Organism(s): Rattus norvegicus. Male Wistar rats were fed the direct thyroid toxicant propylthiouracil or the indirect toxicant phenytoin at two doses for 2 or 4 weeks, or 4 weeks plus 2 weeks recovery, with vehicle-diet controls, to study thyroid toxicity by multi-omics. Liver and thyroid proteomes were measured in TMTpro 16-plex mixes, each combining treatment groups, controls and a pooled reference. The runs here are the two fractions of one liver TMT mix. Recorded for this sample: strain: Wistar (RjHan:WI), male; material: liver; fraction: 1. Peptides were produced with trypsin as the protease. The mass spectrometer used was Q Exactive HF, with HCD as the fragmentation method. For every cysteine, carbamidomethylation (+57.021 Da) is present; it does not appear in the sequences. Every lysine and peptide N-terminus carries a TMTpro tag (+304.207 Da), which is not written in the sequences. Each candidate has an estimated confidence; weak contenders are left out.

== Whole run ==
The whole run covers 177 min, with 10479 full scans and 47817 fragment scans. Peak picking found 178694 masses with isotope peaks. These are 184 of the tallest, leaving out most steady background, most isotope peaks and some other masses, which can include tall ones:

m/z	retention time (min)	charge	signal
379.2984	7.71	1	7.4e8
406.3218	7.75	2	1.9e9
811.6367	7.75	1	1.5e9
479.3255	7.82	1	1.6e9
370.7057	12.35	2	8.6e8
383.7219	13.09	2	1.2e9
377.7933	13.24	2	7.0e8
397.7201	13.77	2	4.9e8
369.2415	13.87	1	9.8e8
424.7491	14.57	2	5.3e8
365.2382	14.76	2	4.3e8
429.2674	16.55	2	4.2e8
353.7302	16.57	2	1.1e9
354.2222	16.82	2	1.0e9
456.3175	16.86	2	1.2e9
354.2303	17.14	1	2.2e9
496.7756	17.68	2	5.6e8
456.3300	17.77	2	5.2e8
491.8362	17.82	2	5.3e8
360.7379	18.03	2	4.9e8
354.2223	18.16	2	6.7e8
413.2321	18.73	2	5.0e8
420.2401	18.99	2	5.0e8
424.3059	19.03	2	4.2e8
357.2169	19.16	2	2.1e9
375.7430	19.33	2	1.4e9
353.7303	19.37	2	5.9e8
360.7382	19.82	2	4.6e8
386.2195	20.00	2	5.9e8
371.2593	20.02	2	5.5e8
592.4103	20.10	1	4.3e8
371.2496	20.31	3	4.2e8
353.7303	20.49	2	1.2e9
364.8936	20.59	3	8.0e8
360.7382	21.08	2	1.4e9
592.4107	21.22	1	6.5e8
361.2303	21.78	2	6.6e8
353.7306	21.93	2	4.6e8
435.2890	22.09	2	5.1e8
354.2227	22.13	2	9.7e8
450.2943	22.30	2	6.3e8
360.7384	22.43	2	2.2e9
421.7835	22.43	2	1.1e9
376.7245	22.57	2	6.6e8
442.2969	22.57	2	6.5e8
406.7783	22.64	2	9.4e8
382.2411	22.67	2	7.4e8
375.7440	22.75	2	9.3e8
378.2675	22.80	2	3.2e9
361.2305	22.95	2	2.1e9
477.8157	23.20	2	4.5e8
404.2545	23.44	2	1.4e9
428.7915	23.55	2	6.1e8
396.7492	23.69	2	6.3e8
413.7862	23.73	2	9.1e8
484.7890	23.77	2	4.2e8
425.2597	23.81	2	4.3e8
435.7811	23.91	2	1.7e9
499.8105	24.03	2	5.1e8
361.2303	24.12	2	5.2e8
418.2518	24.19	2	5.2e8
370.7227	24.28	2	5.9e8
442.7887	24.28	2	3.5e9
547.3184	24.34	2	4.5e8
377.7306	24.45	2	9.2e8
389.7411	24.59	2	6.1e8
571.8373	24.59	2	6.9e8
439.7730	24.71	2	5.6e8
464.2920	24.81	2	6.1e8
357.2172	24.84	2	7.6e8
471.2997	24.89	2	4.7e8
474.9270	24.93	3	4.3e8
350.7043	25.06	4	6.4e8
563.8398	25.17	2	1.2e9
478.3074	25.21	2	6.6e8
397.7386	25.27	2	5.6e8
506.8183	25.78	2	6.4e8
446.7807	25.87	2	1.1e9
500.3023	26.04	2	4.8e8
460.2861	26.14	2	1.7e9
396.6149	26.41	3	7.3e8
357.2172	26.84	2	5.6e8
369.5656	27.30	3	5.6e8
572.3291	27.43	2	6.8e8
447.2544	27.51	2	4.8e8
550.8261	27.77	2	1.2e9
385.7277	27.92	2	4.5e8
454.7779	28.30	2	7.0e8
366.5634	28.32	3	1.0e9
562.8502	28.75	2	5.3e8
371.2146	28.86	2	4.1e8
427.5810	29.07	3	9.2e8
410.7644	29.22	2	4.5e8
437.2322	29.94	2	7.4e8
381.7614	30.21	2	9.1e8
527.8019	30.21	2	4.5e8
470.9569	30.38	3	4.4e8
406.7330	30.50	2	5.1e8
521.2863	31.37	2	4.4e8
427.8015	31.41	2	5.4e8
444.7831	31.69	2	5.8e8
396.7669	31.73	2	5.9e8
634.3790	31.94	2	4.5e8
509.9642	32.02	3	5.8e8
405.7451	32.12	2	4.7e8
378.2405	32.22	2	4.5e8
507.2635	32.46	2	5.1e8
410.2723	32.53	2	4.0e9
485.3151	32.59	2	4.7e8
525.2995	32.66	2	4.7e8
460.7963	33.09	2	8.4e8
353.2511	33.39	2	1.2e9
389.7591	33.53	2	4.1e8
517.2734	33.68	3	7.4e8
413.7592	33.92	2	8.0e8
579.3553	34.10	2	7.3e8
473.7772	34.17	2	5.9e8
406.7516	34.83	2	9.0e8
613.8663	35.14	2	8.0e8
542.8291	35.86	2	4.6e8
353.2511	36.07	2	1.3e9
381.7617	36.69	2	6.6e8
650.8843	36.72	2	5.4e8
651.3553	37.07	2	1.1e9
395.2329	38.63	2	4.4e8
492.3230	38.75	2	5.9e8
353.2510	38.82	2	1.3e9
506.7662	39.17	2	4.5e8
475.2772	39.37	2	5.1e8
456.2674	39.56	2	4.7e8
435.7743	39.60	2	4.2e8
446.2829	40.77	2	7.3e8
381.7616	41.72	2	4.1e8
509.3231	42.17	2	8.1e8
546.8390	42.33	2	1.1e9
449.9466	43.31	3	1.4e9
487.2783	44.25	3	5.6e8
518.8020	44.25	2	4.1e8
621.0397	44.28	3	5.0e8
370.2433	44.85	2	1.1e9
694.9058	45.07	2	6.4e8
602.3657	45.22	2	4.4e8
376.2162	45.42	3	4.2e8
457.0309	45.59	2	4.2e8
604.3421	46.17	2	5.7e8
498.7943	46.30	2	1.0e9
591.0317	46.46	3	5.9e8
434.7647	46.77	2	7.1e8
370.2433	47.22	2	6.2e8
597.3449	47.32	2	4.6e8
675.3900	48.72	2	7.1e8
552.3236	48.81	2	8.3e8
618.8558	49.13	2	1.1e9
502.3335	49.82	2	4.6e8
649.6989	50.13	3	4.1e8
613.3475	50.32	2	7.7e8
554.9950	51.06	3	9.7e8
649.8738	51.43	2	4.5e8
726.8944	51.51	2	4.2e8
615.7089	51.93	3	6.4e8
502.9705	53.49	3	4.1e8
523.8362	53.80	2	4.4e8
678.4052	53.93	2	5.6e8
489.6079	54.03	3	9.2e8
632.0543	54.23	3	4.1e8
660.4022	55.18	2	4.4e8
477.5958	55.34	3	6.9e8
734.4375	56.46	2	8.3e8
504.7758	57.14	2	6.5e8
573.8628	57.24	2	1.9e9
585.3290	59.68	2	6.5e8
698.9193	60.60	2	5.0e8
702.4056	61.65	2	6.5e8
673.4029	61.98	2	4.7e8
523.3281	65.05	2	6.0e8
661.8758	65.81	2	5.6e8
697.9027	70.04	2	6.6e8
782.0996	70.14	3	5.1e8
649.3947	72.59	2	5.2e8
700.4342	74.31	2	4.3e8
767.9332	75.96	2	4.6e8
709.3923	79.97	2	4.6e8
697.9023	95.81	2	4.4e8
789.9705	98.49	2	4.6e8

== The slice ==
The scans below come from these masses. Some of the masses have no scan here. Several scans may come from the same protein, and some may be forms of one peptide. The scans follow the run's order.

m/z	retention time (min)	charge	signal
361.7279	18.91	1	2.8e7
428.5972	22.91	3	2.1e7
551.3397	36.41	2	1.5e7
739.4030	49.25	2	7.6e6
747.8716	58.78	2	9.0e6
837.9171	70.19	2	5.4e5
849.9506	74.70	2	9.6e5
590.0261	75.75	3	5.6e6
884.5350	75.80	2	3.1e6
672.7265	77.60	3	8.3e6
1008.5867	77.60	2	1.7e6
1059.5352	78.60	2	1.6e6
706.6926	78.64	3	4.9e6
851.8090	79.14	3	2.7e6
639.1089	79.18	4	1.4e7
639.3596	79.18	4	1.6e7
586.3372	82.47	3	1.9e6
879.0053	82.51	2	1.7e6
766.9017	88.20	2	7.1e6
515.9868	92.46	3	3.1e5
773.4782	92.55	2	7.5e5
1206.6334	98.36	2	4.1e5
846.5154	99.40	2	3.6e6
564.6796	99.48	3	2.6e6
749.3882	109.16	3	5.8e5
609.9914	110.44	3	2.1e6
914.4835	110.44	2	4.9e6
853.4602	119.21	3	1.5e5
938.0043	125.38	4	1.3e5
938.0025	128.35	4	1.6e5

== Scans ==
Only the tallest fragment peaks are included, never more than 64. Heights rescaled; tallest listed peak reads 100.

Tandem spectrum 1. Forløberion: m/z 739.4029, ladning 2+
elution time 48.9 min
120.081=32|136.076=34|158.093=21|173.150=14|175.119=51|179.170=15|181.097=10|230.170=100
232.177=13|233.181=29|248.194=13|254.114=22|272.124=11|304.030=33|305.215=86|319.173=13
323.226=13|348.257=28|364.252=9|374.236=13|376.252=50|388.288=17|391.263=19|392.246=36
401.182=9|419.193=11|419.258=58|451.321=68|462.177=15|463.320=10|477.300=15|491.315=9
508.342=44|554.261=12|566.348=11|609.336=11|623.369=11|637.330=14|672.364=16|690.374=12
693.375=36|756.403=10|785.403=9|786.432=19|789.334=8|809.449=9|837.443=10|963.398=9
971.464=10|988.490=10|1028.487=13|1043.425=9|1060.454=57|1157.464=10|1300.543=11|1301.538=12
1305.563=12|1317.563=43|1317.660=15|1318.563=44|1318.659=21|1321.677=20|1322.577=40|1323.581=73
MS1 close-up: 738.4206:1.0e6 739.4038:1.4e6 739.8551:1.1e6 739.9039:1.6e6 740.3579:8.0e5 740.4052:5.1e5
Fragment assignments:
451.321	y1
566.348	y2
376.252	b1
477.300	b2
637.330	b3
348.257	a1
609.336	a3
120.081	F immonium
305.215	intact tag
Proposed peptide: ATCFQDK (0.95)
Source protein: a variant or close relative of Afamin (Afm, P36953)
Looks chimeric with: NPSSFYCSGR/2 at m/z 739.86, with y1 175.119, y3 319.173, b4 690.374, y6 789.334, b5 837.443, y8 963.398, y9 1060.454

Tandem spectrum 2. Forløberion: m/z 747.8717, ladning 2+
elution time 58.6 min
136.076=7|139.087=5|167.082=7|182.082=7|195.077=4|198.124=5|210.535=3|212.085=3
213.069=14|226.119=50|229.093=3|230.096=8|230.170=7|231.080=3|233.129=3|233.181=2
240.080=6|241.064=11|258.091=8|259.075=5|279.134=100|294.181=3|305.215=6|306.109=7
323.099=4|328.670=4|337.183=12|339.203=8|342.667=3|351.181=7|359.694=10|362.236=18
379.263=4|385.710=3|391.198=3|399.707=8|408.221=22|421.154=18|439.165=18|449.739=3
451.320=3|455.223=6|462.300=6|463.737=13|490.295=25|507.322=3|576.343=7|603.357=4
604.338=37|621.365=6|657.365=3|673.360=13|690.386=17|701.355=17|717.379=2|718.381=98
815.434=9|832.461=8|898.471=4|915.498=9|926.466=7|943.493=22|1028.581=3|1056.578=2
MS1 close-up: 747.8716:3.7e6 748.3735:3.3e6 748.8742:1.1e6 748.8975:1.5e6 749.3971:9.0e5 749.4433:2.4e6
Fragment assignments:
182.082	y1
279.134	y2
439.165	y3
362.236	b1
490.295	b2
604.338	b3
718.381	b4
815.434	b5
943.493	b6
1056.578	b7
421.154	y3-H2O
701.355	b4-NH3
926.466	b6-NH3
462.300	a2
576.343	a3
690.386	a4
915.498	a6
1028.581	a7
198.124	internal-PQ-CO
226.119	internal-PQ
229.093	internal-NN
230.096	internal-CP-CO
258.091	internal-CP
339.203	internal-PQI
136.076	Y immonium
305.215	intact tag
Proposed peptide: GQNNPQICPY (0.99)
Source protein: Homogentisate 1,2-dioxygenase (Hgd, A6IR88)

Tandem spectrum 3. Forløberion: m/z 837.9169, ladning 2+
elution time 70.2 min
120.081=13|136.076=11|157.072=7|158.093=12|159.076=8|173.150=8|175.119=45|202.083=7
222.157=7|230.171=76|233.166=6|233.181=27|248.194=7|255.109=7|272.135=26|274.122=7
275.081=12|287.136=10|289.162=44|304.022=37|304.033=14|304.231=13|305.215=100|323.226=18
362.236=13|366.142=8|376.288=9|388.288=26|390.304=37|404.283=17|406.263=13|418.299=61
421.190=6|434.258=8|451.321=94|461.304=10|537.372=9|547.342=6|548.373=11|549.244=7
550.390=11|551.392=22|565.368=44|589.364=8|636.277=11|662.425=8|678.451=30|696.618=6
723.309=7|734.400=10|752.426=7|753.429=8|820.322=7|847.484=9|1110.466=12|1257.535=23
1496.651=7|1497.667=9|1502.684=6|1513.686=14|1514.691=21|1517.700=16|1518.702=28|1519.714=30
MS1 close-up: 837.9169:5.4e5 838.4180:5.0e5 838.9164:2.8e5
Fragment assignments:
175.119	y1
289.162	y2
549.244	y4
636.277	y5
723.309	y6
1110.466	y9
1257.535	y10
418.299	b1
565.368	b2
678.451	b3
158.093	y1-NH3
272.135	y2-NH3
820.322	y7-NH3
390.304	a1
537.372	a2
421.190	internal-FLC
120.081	F immonium
305.215	intact tag
Proposed peptide: IFLCNSSMENR (0.99)
Source protein: Homogentisate 1,2-dioxygenase (Hgd, A6IR88)

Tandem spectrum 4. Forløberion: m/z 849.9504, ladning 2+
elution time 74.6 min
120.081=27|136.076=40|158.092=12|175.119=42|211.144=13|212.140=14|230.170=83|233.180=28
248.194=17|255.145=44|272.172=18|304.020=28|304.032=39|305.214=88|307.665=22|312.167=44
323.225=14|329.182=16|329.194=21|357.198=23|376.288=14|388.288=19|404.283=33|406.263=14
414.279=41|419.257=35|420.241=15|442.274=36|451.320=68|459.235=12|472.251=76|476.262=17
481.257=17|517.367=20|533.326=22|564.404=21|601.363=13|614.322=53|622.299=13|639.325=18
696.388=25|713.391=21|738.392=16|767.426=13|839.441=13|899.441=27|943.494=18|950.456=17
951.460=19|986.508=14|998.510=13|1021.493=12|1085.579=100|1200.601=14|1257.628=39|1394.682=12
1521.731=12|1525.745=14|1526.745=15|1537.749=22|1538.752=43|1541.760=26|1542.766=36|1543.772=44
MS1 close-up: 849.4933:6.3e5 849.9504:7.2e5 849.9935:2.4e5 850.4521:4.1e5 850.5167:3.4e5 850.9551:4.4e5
Fragment assignments: nothing assigned
Proposed peptide: no confident match

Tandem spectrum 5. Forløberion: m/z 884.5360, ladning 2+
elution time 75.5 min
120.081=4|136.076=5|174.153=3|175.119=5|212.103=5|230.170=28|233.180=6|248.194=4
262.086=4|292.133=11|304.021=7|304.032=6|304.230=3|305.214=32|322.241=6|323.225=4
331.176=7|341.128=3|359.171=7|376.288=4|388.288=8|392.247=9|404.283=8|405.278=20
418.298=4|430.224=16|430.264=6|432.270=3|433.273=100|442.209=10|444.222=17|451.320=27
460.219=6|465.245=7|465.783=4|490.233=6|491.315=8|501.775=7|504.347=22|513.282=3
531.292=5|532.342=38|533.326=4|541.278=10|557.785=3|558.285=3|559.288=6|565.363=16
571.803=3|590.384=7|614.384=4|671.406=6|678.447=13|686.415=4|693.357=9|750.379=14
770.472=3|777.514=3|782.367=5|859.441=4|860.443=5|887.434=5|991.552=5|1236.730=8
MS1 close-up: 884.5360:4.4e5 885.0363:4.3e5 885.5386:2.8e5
Fragment assignments:
451.320	y1
565.363	y2
678.447	y3
777.514	y4
1236.730	y9
433.273	b1
532.342	b2
686.415	b4
991.552	b7
405.278	a1
504.347	a2
212.103	internal-PGG
359.171	internal-PGGF
460.219	internal-PGGFT
559.288	internal-PGGFTV
120.081	F immonium
305.214	intact tag
Proposed peptide: QVPGGFTVINK (0.99)
Source protein: Homogentisate 1,2-dioxygenase (Hgd, A6IR88)

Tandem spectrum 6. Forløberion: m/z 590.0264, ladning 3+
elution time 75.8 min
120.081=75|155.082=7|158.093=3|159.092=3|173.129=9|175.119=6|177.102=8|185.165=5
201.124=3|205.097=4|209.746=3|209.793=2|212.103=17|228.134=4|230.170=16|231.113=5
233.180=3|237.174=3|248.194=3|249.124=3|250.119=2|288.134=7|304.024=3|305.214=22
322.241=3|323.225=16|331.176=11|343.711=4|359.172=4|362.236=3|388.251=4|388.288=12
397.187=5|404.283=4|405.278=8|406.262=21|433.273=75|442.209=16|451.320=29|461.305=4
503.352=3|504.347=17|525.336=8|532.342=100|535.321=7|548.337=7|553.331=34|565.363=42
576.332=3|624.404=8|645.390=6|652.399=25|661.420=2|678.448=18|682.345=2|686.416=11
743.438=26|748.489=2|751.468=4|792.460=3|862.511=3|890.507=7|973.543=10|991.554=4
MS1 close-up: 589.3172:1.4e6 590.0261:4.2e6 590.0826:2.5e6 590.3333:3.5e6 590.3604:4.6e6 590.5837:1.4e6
Same neutral mass as scan 5, at another charge and at about the same time. Recurring here: scan 5's b1, b2, b4, b7, y1, y2 and y3.
Fragment assignments:
451.320	y1
565.363	y2
678.448	y3
433.273	b1
532.342	b2
686.416	b4
743.438	b5
890.507	b6
991.554	b7
548.337	y2-NH3
661.420	y3-NH3
973.543	b7-H2O
405.278	a1
504.347	a2
862.511	a6
155.082	internal-PG
173.129	internal-TV-CO
177.102	internal-GF-CO
201.124	internal-TV
205.097	internal-GF
212.103	internal-PGG
228.134	internal-IN
231.113	internal-FT-H2O
249.124	internal-FT
359.172	internal-PGGF
120.081	F immonium
305.214	intact tag
Proposed peptide: QVPGGFTVINK (0.99)
Source protein: Homogentisate 1,2-dioxygenase (Hgd, A6IR88)

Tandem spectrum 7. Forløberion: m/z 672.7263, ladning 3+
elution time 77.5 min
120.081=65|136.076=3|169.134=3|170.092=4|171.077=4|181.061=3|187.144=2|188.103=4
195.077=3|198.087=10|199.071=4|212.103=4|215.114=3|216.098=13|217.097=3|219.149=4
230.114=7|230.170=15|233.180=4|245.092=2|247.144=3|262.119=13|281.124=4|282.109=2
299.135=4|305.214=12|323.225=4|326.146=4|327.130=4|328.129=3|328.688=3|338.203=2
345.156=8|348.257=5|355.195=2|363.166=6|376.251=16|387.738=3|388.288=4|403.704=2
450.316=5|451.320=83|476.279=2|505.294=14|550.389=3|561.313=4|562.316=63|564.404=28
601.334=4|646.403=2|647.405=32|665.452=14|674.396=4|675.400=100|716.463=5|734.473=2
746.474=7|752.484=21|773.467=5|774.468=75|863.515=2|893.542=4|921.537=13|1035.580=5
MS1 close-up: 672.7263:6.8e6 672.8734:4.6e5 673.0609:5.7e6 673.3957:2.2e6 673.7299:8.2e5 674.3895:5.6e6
Fragment assignments:
451.320	y1
564.404	y2
665.452	y3
752.484	y4
376.251	b1
505.294	b2
562.316	b3
675.400	b4
774.468	b5
921.537	b6
1035.580	b7
734.473	y4-H2O
863.515	y5-NH3
348.257	a1
647.405	a4
746.474	a5
893.542	a6
188.103	internal-NT-CO
198.087	internal-NT-H2O
212.103	internal-TQ-H2O
216.098	internal-NT
219.149	internal-VF-CO
230.114	internal-TQ
247.144	internal-VF
262.119	internal-FN
345.156	internal-FNT-H2O
363.166	internal-FNT
120.081	F immonium
305.214	intact tag
Proposed peptide: AEGIVFNTQSTIK (0.99)
Source protein: Alpha-aminoadipic semialdehyde synthase, mitochondrial (Aass, A2VCW9)

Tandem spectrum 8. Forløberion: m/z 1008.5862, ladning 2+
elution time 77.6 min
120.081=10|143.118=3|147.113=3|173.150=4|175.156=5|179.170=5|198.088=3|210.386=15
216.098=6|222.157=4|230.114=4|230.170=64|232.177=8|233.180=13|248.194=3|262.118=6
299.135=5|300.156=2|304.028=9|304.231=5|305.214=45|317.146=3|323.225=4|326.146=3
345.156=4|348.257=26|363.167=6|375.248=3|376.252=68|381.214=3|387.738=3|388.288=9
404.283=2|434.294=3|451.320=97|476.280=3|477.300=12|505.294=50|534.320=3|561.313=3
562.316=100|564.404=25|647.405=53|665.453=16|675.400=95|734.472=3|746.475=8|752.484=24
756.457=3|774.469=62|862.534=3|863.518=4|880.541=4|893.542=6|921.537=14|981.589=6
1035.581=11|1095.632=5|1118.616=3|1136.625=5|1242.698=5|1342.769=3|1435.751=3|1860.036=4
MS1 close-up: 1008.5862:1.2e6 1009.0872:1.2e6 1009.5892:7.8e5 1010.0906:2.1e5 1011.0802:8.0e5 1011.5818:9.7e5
The same neutral mass as scan 7, in a different charge state and at about the same time. Recurring here: scan 7's b4, b5, b6, b7, y1, y2, y3 and y4.
Fragment assignments:
451.320	y1
564.404	y2
665.453	y3
752.484	y4
880.541	y5
981.589	y6
1095.632	y7
1242.698	y8
376.252	b1
505.294	b2
562.316	b3
675.400	b4
774.469	b5
921.537	b6
1035.581	b7
1136.625	b8
434.294	y1-NH3
734.472	y4-H2O
862.534	y5-H2O
863.518	y5-NH3
756.457	b5-H2O
1118.616	b8-H2O
1435.751	b11-NH3
348.257	a1
477.300	a2
534.320	a3
647.405	a4
746.475	a5
893.542	a6
198.088	internal-NT-H2O
216.098	internal-NT
230.114	internal-TQ
262.118	internal-FN
299.135	internal-TQS-H2O
300.156	internal-EGI
317.146	internal-TQS
345.156	internal-FNT-H2O
363.167	internal-FNT
120.081	F immonium
305.214	intact tag
Proposed peptide: AEGIVFNTQSTIK (0.99)
Source protein: Alpha-aminoadipic semialdehyde synthase, mitochondrial (Aass, A2VCW9)

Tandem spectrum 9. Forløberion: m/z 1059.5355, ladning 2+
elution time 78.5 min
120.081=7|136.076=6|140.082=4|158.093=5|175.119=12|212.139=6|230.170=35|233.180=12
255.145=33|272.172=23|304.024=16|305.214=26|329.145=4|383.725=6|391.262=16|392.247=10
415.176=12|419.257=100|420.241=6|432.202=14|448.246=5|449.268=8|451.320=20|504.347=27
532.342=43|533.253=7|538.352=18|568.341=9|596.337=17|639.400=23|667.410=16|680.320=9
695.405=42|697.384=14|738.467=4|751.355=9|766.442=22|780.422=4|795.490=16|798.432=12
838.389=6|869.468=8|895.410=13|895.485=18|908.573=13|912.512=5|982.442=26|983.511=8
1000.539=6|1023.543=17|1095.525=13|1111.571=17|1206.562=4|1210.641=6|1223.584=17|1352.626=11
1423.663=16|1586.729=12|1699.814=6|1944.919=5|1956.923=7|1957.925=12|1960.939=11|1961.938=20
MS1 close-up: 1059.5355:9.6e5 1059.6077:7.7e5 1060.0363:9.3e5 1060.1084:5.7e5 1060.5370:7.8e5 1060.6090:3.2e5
Fragment assignments:
175.119	y1
272.172	y2
432.202	y3
533.253	y4
680.320	y5
751.355	y6
838.389	y7
895.410	y8
982.442	y9
1095.525	y10
1223.584	y11
1352.626	y12
1423.663	y13
1586.729	y14
1699.814	y15
419.257	b1
532.342	b2
695.405	b3
766.442	b4
895.485	b5
1023.543	b6
158.093	y1-NH3
255.145	y2-NH3
415.176	y3-NH3
1206.562	y11-NH3
391.262	a1
504.347	a2
667.410	a3
329.145	internal-AEQ
120.081	F immonium
136.076	Y immonium
305.214	intact tag
Proposed peptide: NLYAEQLSGSAFTCPR (0.99)
Source protein: Homogentisate 1,2-dioxygenase (Hgd, A6IR88)

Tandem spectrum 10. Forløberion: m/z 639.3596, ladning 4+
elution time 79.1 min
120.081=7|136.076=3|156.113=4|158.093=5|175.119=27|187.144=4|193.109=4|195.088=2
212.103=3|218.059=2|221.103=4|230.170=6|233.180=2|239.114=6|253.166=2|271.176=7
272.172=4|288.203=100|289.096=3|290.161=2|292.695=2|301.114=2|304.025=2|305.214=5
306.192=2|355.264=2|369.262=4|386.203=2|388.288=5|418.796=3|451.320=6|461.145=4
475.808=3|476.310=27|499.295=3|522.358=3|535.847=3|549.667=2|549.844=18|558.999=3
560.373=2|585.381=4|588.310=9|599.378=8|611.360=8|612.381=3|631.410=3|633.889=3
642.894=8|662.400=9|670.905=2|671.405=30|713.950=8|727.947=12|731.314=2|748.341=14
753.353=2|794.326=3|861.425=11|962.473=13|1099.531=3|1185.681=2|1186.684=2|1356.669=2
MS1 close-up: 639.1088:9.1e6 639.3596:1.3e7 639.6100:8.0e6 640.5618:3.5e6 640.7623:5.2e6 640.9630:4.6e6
Fragment assignments:
175.119	y1
288.203	y2
588.310	y6
748.341	y7
861.425	y8
962.473	y9
1099.531	y10
1356.669	y13
369.262	b1++
418.796	b2++
476.310	b3++
549.844	b4++
599.378	b5++
642.894	b6++
671.405	b7++
727.947	b8++
158.093	y1-NH3
271.176	y2-NH3
386.203	y3-NH3
731.314	y7-NH3
633.889	b6-H2O++
662.400	b7-H2O++
218.059	internal-CG
221.103	internal-HT-H2O
239.114	internal-HT
289.096	internal-CGA
301.114	internal-GAGD
120.081	F immonium
305.214	intact tag
Proposed peptide: KVDFVSGLHTLCGAGDIR isolated at M+1 (0.99)
Source protein: Homogentisate 1,2-dioxygenase (Hgd, A6IR88)

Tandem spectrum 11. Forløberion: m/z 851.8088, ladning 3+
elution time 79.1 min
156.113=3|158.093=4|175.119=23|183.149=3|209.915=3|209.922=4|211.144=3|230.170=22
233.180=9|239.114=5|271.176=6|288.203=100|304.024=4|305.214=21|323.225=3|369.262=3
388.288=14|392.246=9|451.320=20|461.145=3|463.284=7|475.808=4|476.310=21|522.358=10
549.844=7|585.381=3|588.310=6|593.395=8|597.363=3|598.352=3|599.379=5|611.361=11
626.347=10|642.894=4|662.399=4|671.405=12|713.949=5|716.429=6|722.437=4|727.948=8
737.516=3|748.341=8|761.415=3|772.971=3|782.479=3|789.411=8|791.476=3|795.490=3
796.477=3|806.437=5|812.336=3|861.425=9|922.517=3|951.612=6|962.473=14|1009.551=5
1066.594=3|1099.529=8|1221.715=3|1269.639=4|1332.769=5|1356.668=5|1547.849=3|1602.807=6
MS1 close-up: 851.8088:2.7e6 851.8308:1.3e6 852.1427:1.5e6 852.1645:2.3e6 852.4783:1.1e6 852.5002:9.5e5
Fragment assignments:
175.119	y1
288.203	y2
588.310	y6
748.341	y7
861.425	y8
962.473	y9
1099.529	y10
1269.639	y12
1356.668	y13
1602.807	y15
737.516	b1
369.262	b1++
951.612	b3
476.310	b3++
549.844	b4++
599.379	b5++
642.894	b6++
671.405	b7++
727.948	b8++
796.477	b9++
158.093	y1-NH3
271.176	y2-NH3
662.399	b7-H2O++
239.114	internal-HT
305.214	intact tag
Proposed peptide: KVDFVSGLHTLCGAGDIR (0.99)
Source protein: Homogentisate 1,2-dioxygenase (Hgd, A6IR88)

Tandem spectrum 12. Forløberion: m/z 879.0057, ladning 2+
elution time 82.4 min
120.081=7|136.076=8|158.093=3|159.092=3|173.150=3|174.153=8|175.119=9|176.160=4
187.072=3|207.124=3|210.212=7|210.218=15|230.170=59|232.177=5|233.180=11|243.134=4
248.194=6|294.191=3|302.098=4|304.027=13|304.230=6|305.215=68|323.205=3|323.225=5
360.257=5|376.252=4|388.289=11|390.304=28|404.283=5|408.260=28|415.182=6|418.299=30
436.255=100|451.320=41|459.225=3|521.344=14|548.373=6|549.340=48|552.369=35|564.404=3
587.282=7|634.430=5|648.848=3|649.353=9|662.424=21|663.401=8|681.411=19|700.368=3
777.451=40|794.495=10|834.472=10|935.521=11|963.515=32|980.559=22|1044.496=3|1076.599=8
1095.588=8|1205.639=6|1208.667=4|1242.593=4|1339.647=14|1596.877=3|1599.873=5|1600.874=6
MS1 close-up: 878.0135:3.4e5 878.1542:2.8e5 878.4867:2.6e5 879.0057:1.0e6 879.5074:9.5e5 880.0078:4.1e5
Fragment assignments:
451.320	y1
552.369	y2
681.411	y3
794.495	y4
980.559	y6
1095.588	y7
1208.667	y8
436.255	b1
549.340	b2
662.424	b3
777.451	b4
834.472	b5
963.515	b6
1076.599	b7
1205.639	b8
663.401	y3-H2O
408.260	a1
521.344	a2
634.430	a3
935.521	a6
187.072	internal-GE
243.134	internal-EI
302.098	internal-DGE
415.182	internal-LDGE
305.215	intact tag
Proposed peptide: MLLDGEIETK (0.99)
Source protein: Alpha-aminoadipic semialdehyde synthase, mitochondrial (Aass, A2VCW9)

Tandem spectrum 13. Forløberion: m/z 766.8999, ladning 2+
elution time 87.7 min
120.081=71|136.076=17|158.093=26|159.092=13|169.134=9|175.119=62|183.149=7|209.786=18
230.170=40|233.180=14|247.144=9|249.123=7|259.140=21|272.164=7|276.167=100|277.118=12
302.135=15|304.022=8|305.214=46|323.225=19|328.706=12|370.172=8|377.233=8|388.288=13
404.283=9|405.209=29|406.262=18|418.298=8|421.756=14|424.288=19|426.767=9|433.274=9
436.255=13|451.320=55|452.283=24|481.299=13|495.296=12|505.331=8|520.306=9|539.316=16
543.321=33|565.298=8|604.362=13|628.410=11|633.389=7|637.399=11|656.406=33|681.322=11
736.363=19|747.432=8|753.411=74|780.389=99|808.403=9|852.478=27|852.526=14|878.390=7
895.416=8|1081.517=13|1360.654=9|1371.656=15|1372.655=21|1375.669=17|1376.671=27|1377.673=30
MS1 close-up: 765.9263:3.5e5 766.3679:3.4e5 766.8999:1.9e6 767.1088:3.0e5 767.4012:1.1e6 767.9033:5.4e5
Fragment assignments:
175.119	y1
276.167	y2
405.209	y3
681.322	y5
780.389	y6
895.416	y7
1081.517	y9
452.283	b1
539.316	b2
753.411	b4
852.478	b5
158.093	y1-NH3
259.140	y2-NH3
878.390	y7-NH3
424.288	a1
247.144	internal-VF
249.123	internal-FE-CO
277.118	internal-FE
302.135	internal-SVD
120.081	F immonium
305.214	intact tag
Proposed peptide: FSVDVFEETR (0.99)
Source protein: Homogentisate 1,2-dioxygenase (Hgd, A6IR88)

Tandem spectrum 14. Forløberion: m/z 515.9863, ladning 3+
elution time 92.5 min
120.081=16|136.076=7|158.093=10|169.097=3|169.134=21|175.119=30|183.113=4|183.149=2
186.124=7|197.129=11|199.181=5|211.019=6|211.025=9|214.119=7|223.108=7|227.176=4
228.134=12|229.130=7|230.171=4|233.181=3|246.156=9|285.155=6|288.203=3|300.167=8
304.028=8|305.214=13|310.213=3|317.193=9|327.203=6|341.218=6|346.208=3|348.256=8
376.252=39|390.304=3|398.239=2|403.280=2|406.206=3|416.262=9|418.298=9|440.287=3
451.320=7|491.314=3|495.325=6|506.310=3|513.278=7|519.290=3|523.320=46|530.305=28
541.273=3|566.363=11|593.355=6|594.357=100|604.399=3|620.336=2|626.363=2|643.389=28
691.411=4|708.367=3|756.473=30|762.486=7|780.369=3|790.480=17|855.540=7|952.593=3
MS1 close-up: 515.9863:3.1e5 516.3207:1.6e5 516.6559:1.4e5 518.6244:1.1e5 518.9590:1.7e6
Fragment assignments:
175.119	y1
246.156	y2
317.193	y3
416.262	y4
530.305	y5
643.389	y6
756.473	y7
855.540	y8
952.593	y9
376.252	b1
523.320	b2
594.357	b3
691.411	b4
790.480	b5
158.093	y1-NH3
229.130	y2-NH3
300.167	y3-NH3
513.278	y5-NH3
626.363	y6-NH3
348.256	a1
495.325	a2
566.363	a3
762.486	a5
169.097	internal-AP
169.134	internal-PV-CO
186.124	internal-NV-CO
197.129	internal-PV
199.181	internal-LL-CO
214.119	internal-NV
227.176	internal-LL
228.134	internal-LN
285.155	internal-NVA
310.213	internal-PVL
327.203	internal-LNV
341.218	internal-LLN
398.239	internal-LNVA
440.287	internal-VLLN
120.081	F immonium
305.214	intact tag
Proposed peptide: AFAPVLLNVAAR (0.99)
Source protein: Afamin (Afm, P36953)

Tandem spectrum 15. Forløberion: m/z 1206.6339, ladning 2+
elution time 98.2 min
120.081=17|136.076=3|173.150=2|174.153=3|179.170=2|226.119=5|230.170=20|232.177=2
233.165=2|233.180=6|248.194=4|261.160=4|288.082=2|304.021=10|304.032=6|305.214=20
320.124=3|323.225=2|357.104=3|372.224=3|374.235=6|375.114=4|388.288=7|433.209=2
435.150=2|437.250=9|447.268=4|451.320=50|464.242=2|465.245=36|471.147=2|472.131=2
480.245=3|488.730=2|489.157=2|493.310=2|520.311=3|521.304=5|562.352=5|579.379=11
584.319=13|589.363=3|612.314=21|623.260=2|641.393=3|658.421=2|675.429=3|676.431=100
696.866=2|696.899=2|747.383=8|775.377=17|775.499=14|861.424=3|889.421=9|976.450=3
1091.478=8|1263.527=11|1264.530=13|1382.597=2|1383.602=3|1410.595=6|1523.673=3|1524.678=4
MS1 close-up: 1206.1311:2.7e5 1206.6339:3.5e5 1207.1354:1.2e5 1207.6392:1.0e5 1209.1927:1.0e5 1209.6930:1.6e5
Fragment assignments:
451.320	y1
579.379	y2
676.431	y3
775.499	y4
465.245	b1
612.314	b2
775.377	b3
889.421	b4
976.450	b5
1091.478	b6
1263.527	b8
1410.595	b9
1523.673	b10
562.352	y2-NH3
658.421	y3-H2O
437.250	a1
584.319	a2
747.383	a3
861.424	a4
1382.597	a9
226.119	internal-PQ
233.165	internal-FL-CO
261.160	internal-FL
288.082	internal-DGD
320.124	internal-GDF
375.114	internal-SDGD
433.209	internal-GDFL
435.150	internal-DGDF
120.081	F immonium
136.076	Y immonium
305.214	intact tag
1264.530	b8 isotope
1383.602	a9 isotope
1524.678	b10 isotope
Proposed peptide: CFYNSDGDFLIVPQK isolated at M+1 (0.99)
Source protein: Homogentisate 1,2-dioxygenase (Hgd, A6IR88)

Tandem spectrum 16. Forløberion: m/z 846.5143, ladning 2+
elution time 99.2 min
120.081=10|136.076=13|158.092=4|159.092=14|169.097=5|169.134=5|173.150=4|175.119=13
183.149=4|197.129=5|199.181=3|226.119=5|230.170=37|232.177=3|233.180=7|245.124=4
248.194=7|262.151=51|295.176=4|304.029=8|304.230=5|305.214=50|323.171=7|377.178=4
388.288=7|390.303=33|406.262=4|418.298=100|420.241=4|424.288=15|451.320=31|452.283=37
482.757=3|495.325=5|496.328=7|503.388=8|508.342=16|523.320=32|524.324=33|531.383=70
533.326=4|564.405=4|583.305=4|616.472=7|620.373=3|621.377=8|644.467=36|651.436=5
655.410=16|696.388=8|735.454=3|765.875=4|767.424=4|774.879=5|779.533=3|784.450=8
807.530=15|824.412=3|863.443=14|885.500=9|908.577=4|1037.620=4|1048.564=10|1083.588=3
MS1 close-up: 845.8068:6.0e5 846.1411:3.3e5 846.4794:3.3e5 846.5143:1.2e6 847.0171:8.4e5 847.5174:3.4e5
Fragment assignments:
451.320	y1
508.342	y2
655.410	y3
784.450	y4
885.500	y5
1048.564	y6
418.298	b1
531.383	b2
644.467	b3
807.530	b4
908.577	b5
1037.620	b6
767.424	y4-NH3
390.303	a1
503.388	a2
616.472	a3
779.533	a4
120.081	F immonium
136.076	Y immonium
305.214	intact tag
Proposed peptide: LLIYTEFGK (0.99)
Source protein: Homogentisate 1,2-dioxygenase (Hgd, A6IR88)

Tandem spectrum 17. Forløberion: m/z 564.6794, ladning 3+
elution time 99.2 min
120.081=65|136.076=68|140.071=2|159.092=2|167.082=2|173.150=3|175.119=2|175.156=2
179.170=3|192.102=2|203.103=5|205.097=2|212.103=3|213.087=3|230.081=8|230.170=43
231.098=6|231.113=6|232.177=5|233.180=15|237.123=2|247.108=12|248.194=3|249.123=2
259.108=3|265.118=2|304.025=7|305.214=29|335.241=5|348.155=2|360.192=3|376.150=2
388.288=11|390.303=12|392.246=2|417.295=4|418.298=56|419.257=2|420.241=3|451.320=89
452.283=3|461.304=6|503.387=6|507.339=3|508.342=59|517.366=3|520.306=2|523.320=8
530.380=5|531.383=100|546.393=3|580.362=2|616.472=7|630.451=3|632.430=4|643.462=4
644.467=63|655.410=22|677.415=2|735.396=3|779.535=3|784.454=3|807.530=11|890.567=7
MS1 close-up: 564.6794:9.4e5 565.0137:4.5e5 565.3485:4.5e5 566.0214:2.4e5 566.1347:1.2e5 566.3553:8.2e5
The same neutral mass as scan 16, at another charge and at about the same time. Recurring here: scan 16's b1, b2, b3, b4, y1, y2, y3 and y4.
Fragment assignments:
451.320	y1
508.342	y2
655.410	y3
784.454	y4
418.298	b1
531.383	b2
644.467	b3
807.530	b4
890.567	b5-H2O
390.303	a1
503.387	a2
616.472	a3
779.535	a4
203.103	internal-TE-CO
205.097	internal-FG
213.087	internal-TE-H2O
231.098	internal-TE
237.123	internal-YT-CO
247.108	internal-YT-H2O
265.118	internal-YT
120.081	F immonium
136.076	Y immonium
305.214	intact tag
Proposed peptide: LLIYTEFGK (0.99)
Source protein: Homogentisate 1,2-dioxygenase (Hgd, A6IR88)

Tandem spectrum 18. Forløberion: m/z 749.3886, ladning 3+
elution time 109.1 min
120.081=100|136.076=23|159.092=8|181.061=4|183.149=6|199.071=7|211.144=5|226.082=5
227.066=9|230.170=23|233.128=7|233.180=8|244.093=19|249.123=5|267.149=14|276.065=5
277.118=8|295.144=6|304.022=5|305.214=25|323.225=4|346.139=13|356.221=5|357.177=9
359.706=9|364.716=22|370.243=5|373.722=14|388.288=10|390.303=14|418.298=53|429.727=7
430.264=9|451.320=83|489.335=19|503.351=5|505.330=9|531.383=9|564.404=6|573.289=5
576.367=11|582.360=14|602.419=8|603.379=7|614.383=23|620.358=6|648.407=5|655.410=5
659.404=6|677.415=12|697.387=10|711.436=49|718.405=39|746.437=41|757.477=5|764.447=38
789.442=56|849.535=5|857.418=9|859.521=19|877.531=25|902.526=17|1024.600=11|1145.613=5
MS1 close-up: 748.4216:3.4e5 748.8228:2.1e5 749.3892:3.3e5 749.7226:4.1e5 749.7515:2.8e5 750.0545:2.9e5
Fragment assignments:
451.320	y1
582.360	y2
697.387	y3
857.418	y4
418.298	b1
489.335	b2
603.379	b3
718.405	b4
789.442	b5
902.526	b6
1145.613	b8
390.303	a1
357.177	internal-IQD
305.214	intact tag
Proposed peptide: IANDAIQDMLCDMK (0.99)
Source protein: Afamin (Afm, P36953)

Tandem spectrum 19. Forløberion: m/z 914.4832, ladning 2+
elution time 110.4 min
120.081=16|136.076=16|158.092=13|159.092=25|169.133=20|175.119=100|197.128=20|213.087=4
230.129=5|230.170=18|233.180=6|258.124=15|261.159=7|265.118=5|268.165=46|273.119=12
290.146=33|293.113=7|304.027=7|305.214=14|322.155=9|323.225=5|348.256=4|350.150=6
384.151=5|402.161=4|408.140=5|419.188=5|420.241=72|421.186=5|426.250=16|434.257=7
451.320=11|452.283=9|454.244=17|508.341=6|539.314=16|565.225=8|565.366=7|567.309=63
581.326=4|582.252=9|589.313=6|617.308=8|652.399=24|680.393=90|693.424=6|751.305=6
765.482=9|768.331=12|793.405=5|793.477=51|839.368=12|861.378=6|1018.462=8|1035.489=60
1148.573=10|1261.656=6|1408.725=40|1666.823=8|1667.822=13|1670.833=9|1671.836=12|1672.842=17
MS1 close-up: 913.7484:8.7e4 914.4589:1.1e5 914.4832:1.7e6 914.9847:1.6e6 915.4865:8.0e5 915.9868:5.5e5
Fragment assignments:
175.119	y1
290.146	y2
419.188	y3
582.252	y4
768.331	y5
839.368	y6
1035.489	y8
1148.573	y9
1261.656	y10
1408.725	y11
420.241	b1
567.309	b2
680.393	b3
793.477	b4
158.092	y1-NH3
273.119	y2-NH3
402.161	y3-NH3
565.225	y4-NH3
751.305	y5-NH3
1018.462	y8-NH3
539.314	a2
652.399	a3
765.482	a4
169.133	internal-PV-CO
197.128	internal-PV
230.129	internal-AW-CO
258.124	internal-AW
261.159	internal-FL
265.118	internal-YE-CO
268.165	internal-PVA
293.113	internal-YE
322.155	internal-WY-CO
350.150	internal-WY
408.140	internal-YED
421.186	internal-AWY
454.244	internal-PVAW
617.308	internal-PVAWY
120.081	F immonium
136.076	Y immonium
159.092	W immonium
305.214	intact tag
Proposed peptide: DFLIPVAWYEDR (0.99)
Source protein: Homogentisate 1,2-dioxygenase (Hgd, A6IR88)

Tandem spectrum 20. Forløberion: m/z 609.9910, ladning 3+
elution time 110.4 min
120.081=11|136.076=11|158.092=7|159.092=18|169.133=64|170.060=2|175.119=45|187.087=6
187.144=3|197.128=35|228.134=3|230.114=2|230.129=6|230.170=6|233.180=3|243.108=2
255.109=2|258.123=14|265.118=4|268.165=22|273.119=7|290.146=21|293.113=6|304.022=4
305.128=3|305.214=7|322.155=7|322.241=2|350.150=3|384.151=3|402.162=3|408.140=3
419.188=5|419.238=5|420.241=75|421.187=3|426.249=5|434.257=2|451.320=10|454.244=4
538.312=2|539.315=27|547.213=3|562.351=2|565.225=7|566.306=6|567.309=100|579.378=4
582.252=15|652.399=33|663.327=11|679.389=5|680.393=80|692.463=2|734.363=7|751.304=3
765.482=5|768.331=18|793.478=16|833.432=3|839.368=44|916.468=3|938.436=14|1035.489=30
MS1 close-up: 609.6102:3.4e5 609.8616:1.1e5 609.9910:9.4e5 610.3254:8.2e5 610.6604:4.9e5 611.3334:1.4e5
Same neutral mass as scan 19, in a different charge state and at about the same time. Shared peaks include that scan's b4, y1, y2, y3, y4, y5, y6 and y8.
Fragment assignments:
175.119	y1
290.146	y2
419.188	y3
582.252	y4
768.331	y5
839.368	y6
938.436	y7
1035.489	y8
420.241	b1
567.309	b2
680.393	b3
793.478	b4
158.092	y1-NH3
273.119	y2-NH3
402.162	y3-NH3
565.225	y4-NH3
751.304	y5-NH3
539.315	a2
652.399	a3
765.482	a4
169.133	internal-PV-CO
197.128	internal-PV
230.129	internal-AW-CO
258.123	internal-AW
265.118	internal-YE-CO
268.165	internal-PVA
293.113	internal-YE
322.155	internal-WY-CO
350.150	internal-WY
408.140	internal-YED
421.187	internal-AWY
454.244	internal-PVAW
120.081	F immonium
136.076	Y immonium
159.092	W immonium
305.214	intact tag
Proposed peptide: DFLIPVAWYEDR (0.99)
Source protein: Homogentisate 1,2-dioxygenase (Hgd, A6IR88)

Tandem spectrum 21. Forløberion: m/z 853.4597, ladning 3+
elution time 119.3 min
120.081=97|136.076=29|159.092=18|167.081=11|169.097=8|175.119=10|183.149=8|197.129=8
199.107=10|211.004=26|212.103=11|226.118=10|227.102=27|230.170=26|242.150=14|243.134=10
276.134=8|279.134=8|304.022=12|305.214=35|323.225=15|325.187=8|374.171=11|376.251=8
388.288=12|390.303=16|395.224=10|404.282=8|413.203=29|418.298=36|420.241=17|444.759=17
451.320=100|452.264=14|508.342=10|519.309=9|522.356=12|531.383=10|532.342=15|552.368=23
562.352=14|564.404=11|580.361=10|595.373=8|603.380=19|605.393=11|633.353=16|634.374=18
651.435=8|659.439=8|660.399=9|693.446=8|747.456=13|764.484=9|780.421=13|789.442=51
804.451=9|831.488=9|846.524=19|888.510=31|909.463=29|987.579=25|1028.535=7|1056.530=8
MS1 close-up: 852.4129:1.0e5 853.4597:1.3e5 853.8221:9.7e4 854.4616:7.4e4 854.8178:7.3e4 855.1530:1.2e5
Fragment assignments:
451.320	y1
522.356	y2
634.374	b3
747.456	b4
846.524	b5
120.081	F immonium
136.076	Y immonium
305.214	intact tag
Proposed peptide: TIDLVVYGDFN[Deamidated]GFSAMAK isolated at M+1 (0.50); else TIDLVVYGDFNGFSAMAK isolated at M+2 (0.15); else IIVDTYGGWGAHGGGAFSGK (0.05)
Source protein: Alpha-aminoadipic semialdehyde synthase, mitochondrial (Aass, A2VCW9), if the peptide is right

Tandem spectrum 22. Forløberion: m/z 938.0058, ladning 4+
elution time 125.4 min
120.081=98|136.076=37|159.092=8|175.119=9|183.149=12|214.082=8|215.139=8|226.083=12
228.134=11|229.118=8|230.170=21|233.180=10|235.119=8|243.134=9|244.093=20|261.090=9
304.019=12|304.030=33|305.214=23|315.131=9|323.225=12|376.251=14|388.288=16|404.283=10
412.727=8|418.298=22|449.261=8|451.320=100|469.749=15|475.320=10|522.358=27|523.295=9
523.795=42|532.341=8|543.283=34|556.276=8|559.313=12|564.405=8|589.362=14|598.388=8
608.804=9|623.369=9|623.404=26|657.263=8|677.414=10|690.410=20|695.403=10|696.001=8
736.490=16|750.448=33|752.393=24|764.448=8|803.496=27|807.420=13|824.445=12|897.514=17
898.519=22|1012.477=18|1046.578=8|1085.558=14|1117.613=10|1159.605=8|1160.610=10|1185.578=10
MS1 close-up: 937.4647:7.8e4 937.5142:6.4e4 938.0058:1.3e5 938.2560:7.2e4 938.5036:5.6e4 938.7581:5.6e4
Fragment assignments:
451.320	y1
522.358	y2
623.404	y3
736.490	y4
695.403	b3
824.445	b4
1085.558	b6
807.420	b4-NH3
120.081	F immonium
136.076	Y immonium
305.214	intact tag
Proposed peptide: YNLENFMVINAVAFDHADPSIFTVLTAK (0.90)
Source protein: Homogentisate 1,2-dioxygenase (Hgd, A6IR88)

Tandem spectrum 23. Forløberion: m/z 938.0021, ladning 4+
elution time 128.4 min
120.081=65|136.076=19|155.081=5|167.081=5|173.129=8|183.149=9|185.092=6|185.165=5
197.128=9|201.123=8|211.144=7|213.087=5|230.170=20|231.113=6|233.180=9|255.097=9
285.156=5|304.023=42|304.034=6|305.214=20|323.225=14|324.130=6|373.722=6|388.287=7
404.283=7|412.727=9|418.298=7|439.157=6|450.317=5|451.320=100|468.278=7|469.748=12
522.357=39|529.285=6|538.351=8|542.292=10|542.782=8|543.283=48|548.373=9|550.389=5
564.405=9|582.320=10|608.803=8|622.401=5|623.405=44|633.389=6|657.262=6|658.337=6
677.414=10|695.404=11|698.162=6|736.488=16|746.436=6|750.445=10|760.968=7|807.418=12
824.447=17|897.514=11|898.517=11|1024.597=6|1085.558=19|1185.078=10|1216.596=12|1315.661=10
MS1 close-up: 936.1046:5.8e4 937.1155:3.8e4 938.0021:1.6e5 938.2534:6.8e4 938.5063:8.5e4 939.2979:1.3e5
The same precursor as scan 22, but 3 min later. Recurring here: that scan's b3, b4, b6, y1, y2, y3 and y4.
Fragment assignments:
451.320	y1
522.357	y2
623.405	y3
736.488	y4
468.278	b1
582.320	b2
695.404	b3
824.447	b4
1085.558	b6
1216.596	b7
1315.661	b8
1185.078	b18++
633.389	y9-H2O++
807.418	b4-NH3
167.081	internal-PS-H2O
173.129	internal-SI-CO
185.092	internal-PS
201.123	internal-SI
213.087	internal-DP
285.156	internal-NAV
324.130	internal-DHA
439.157	internal-DHAD
120.081	F immonium
136.076	Y immonium
305.214	intact tag
Proposed peptide: YNLENFMVINAVAFDHADPSIFTVLTAK (0.90)
Source protein: Homogentisate 1,2-dioxygenase (Hgd, A6IR88)

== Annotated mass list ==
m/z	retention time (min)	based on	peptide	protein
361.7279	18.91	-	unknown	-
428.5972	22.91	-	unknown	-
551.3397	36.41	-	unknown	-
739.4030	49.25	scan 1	ATCFQDK	a variant or close relative of Afm
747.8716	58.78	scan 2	GQNNPQICPY	Hgd
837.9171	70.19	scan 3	IFLCNSSMENR	Hgd
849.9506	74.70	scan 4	unknown	-
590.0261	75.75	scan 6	QVPGGFTVINK	Hgd
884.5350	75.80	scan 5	QVPGGFTVINK	Hgd
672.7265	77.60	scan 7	AEGIVFNTQSTIK	Aass
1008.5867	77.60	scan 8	AEGIVFNTQSTIK	Aass
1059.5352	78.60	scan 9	NLYAEQLSGSAFTCPR	Hgd
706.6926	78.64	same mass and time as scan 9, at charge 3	NLYAEQLSGSAFTCPR	Hgd
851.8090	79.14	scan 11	KVDFVSGLHTLCGAGDIR	Hgd
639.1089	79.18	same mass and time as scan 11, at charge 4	KVDFVSGLHTLCGAGDIR	Hgd
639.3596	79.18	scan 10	KVDFVSGLHTLCGAGDIR isolated at M+1	Hgd
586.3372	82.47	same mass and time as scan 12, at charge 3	MLLDGEIETK	Aass
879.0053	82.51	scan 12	MLLDGEIETK	Aass
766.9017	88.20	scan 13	FSVDVFEETR	Hgd
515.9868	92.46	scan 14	AFAPVLLNVAAR	Afm
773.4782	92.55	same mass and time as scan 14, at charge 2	AFAPVLLNVAAR	Afm
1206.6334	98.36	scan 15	CFYNSDGDFLIVPQK isolated at M+1	Hgd
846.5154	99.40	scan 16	LLIYTEFGK	Hgd
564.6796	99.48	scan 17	LLIYTEFGK	Hgd
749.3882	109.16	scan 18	IANDAIQDMLCDMK	Afm
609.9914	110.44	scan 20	DFLIPVAWYEDR	Hgd
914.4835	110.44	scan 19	DFLIPVAWYEDR	Hgd
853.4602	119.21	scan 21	TIDLVVYGDFN[Deamidated]GFSAMAK isolated at M+1 (only a guess)	Aass, if the peptide is right
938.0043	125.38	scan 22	YNLENFMVINAVAFDHADPSIFTVLTAK	Hgd
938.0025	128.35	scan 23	YNLENFMVINAVAFDHADPSIFTVLTAK	Hgd

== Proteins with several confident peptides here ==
- Scans 1, 14 and 18: 3 peptides of Afamin (Afm, P36953) or of its close relatives.
- Scans 2, 3, 5, 6, 9, 10, 11, 13, 15, 16, 17, 19, 20, 22 and 23: 10 peptides of Homogentisate 1,2-dioxygenase (Hgd, A6IR88). These scans cover residues 28-53, 109-126, 135-160, 163-171, 188-197, 226-248 and 277-304 of its 445 residues.
- Scans 7, 8 and 12: 2 peptides of Alpha-aminoadipic semialdehyde synthase, mitochondrial (Aass, A2VCW9). These scans cover residues 884-893 and 913-925 of its 926 residues. Scan 21 may belong here too.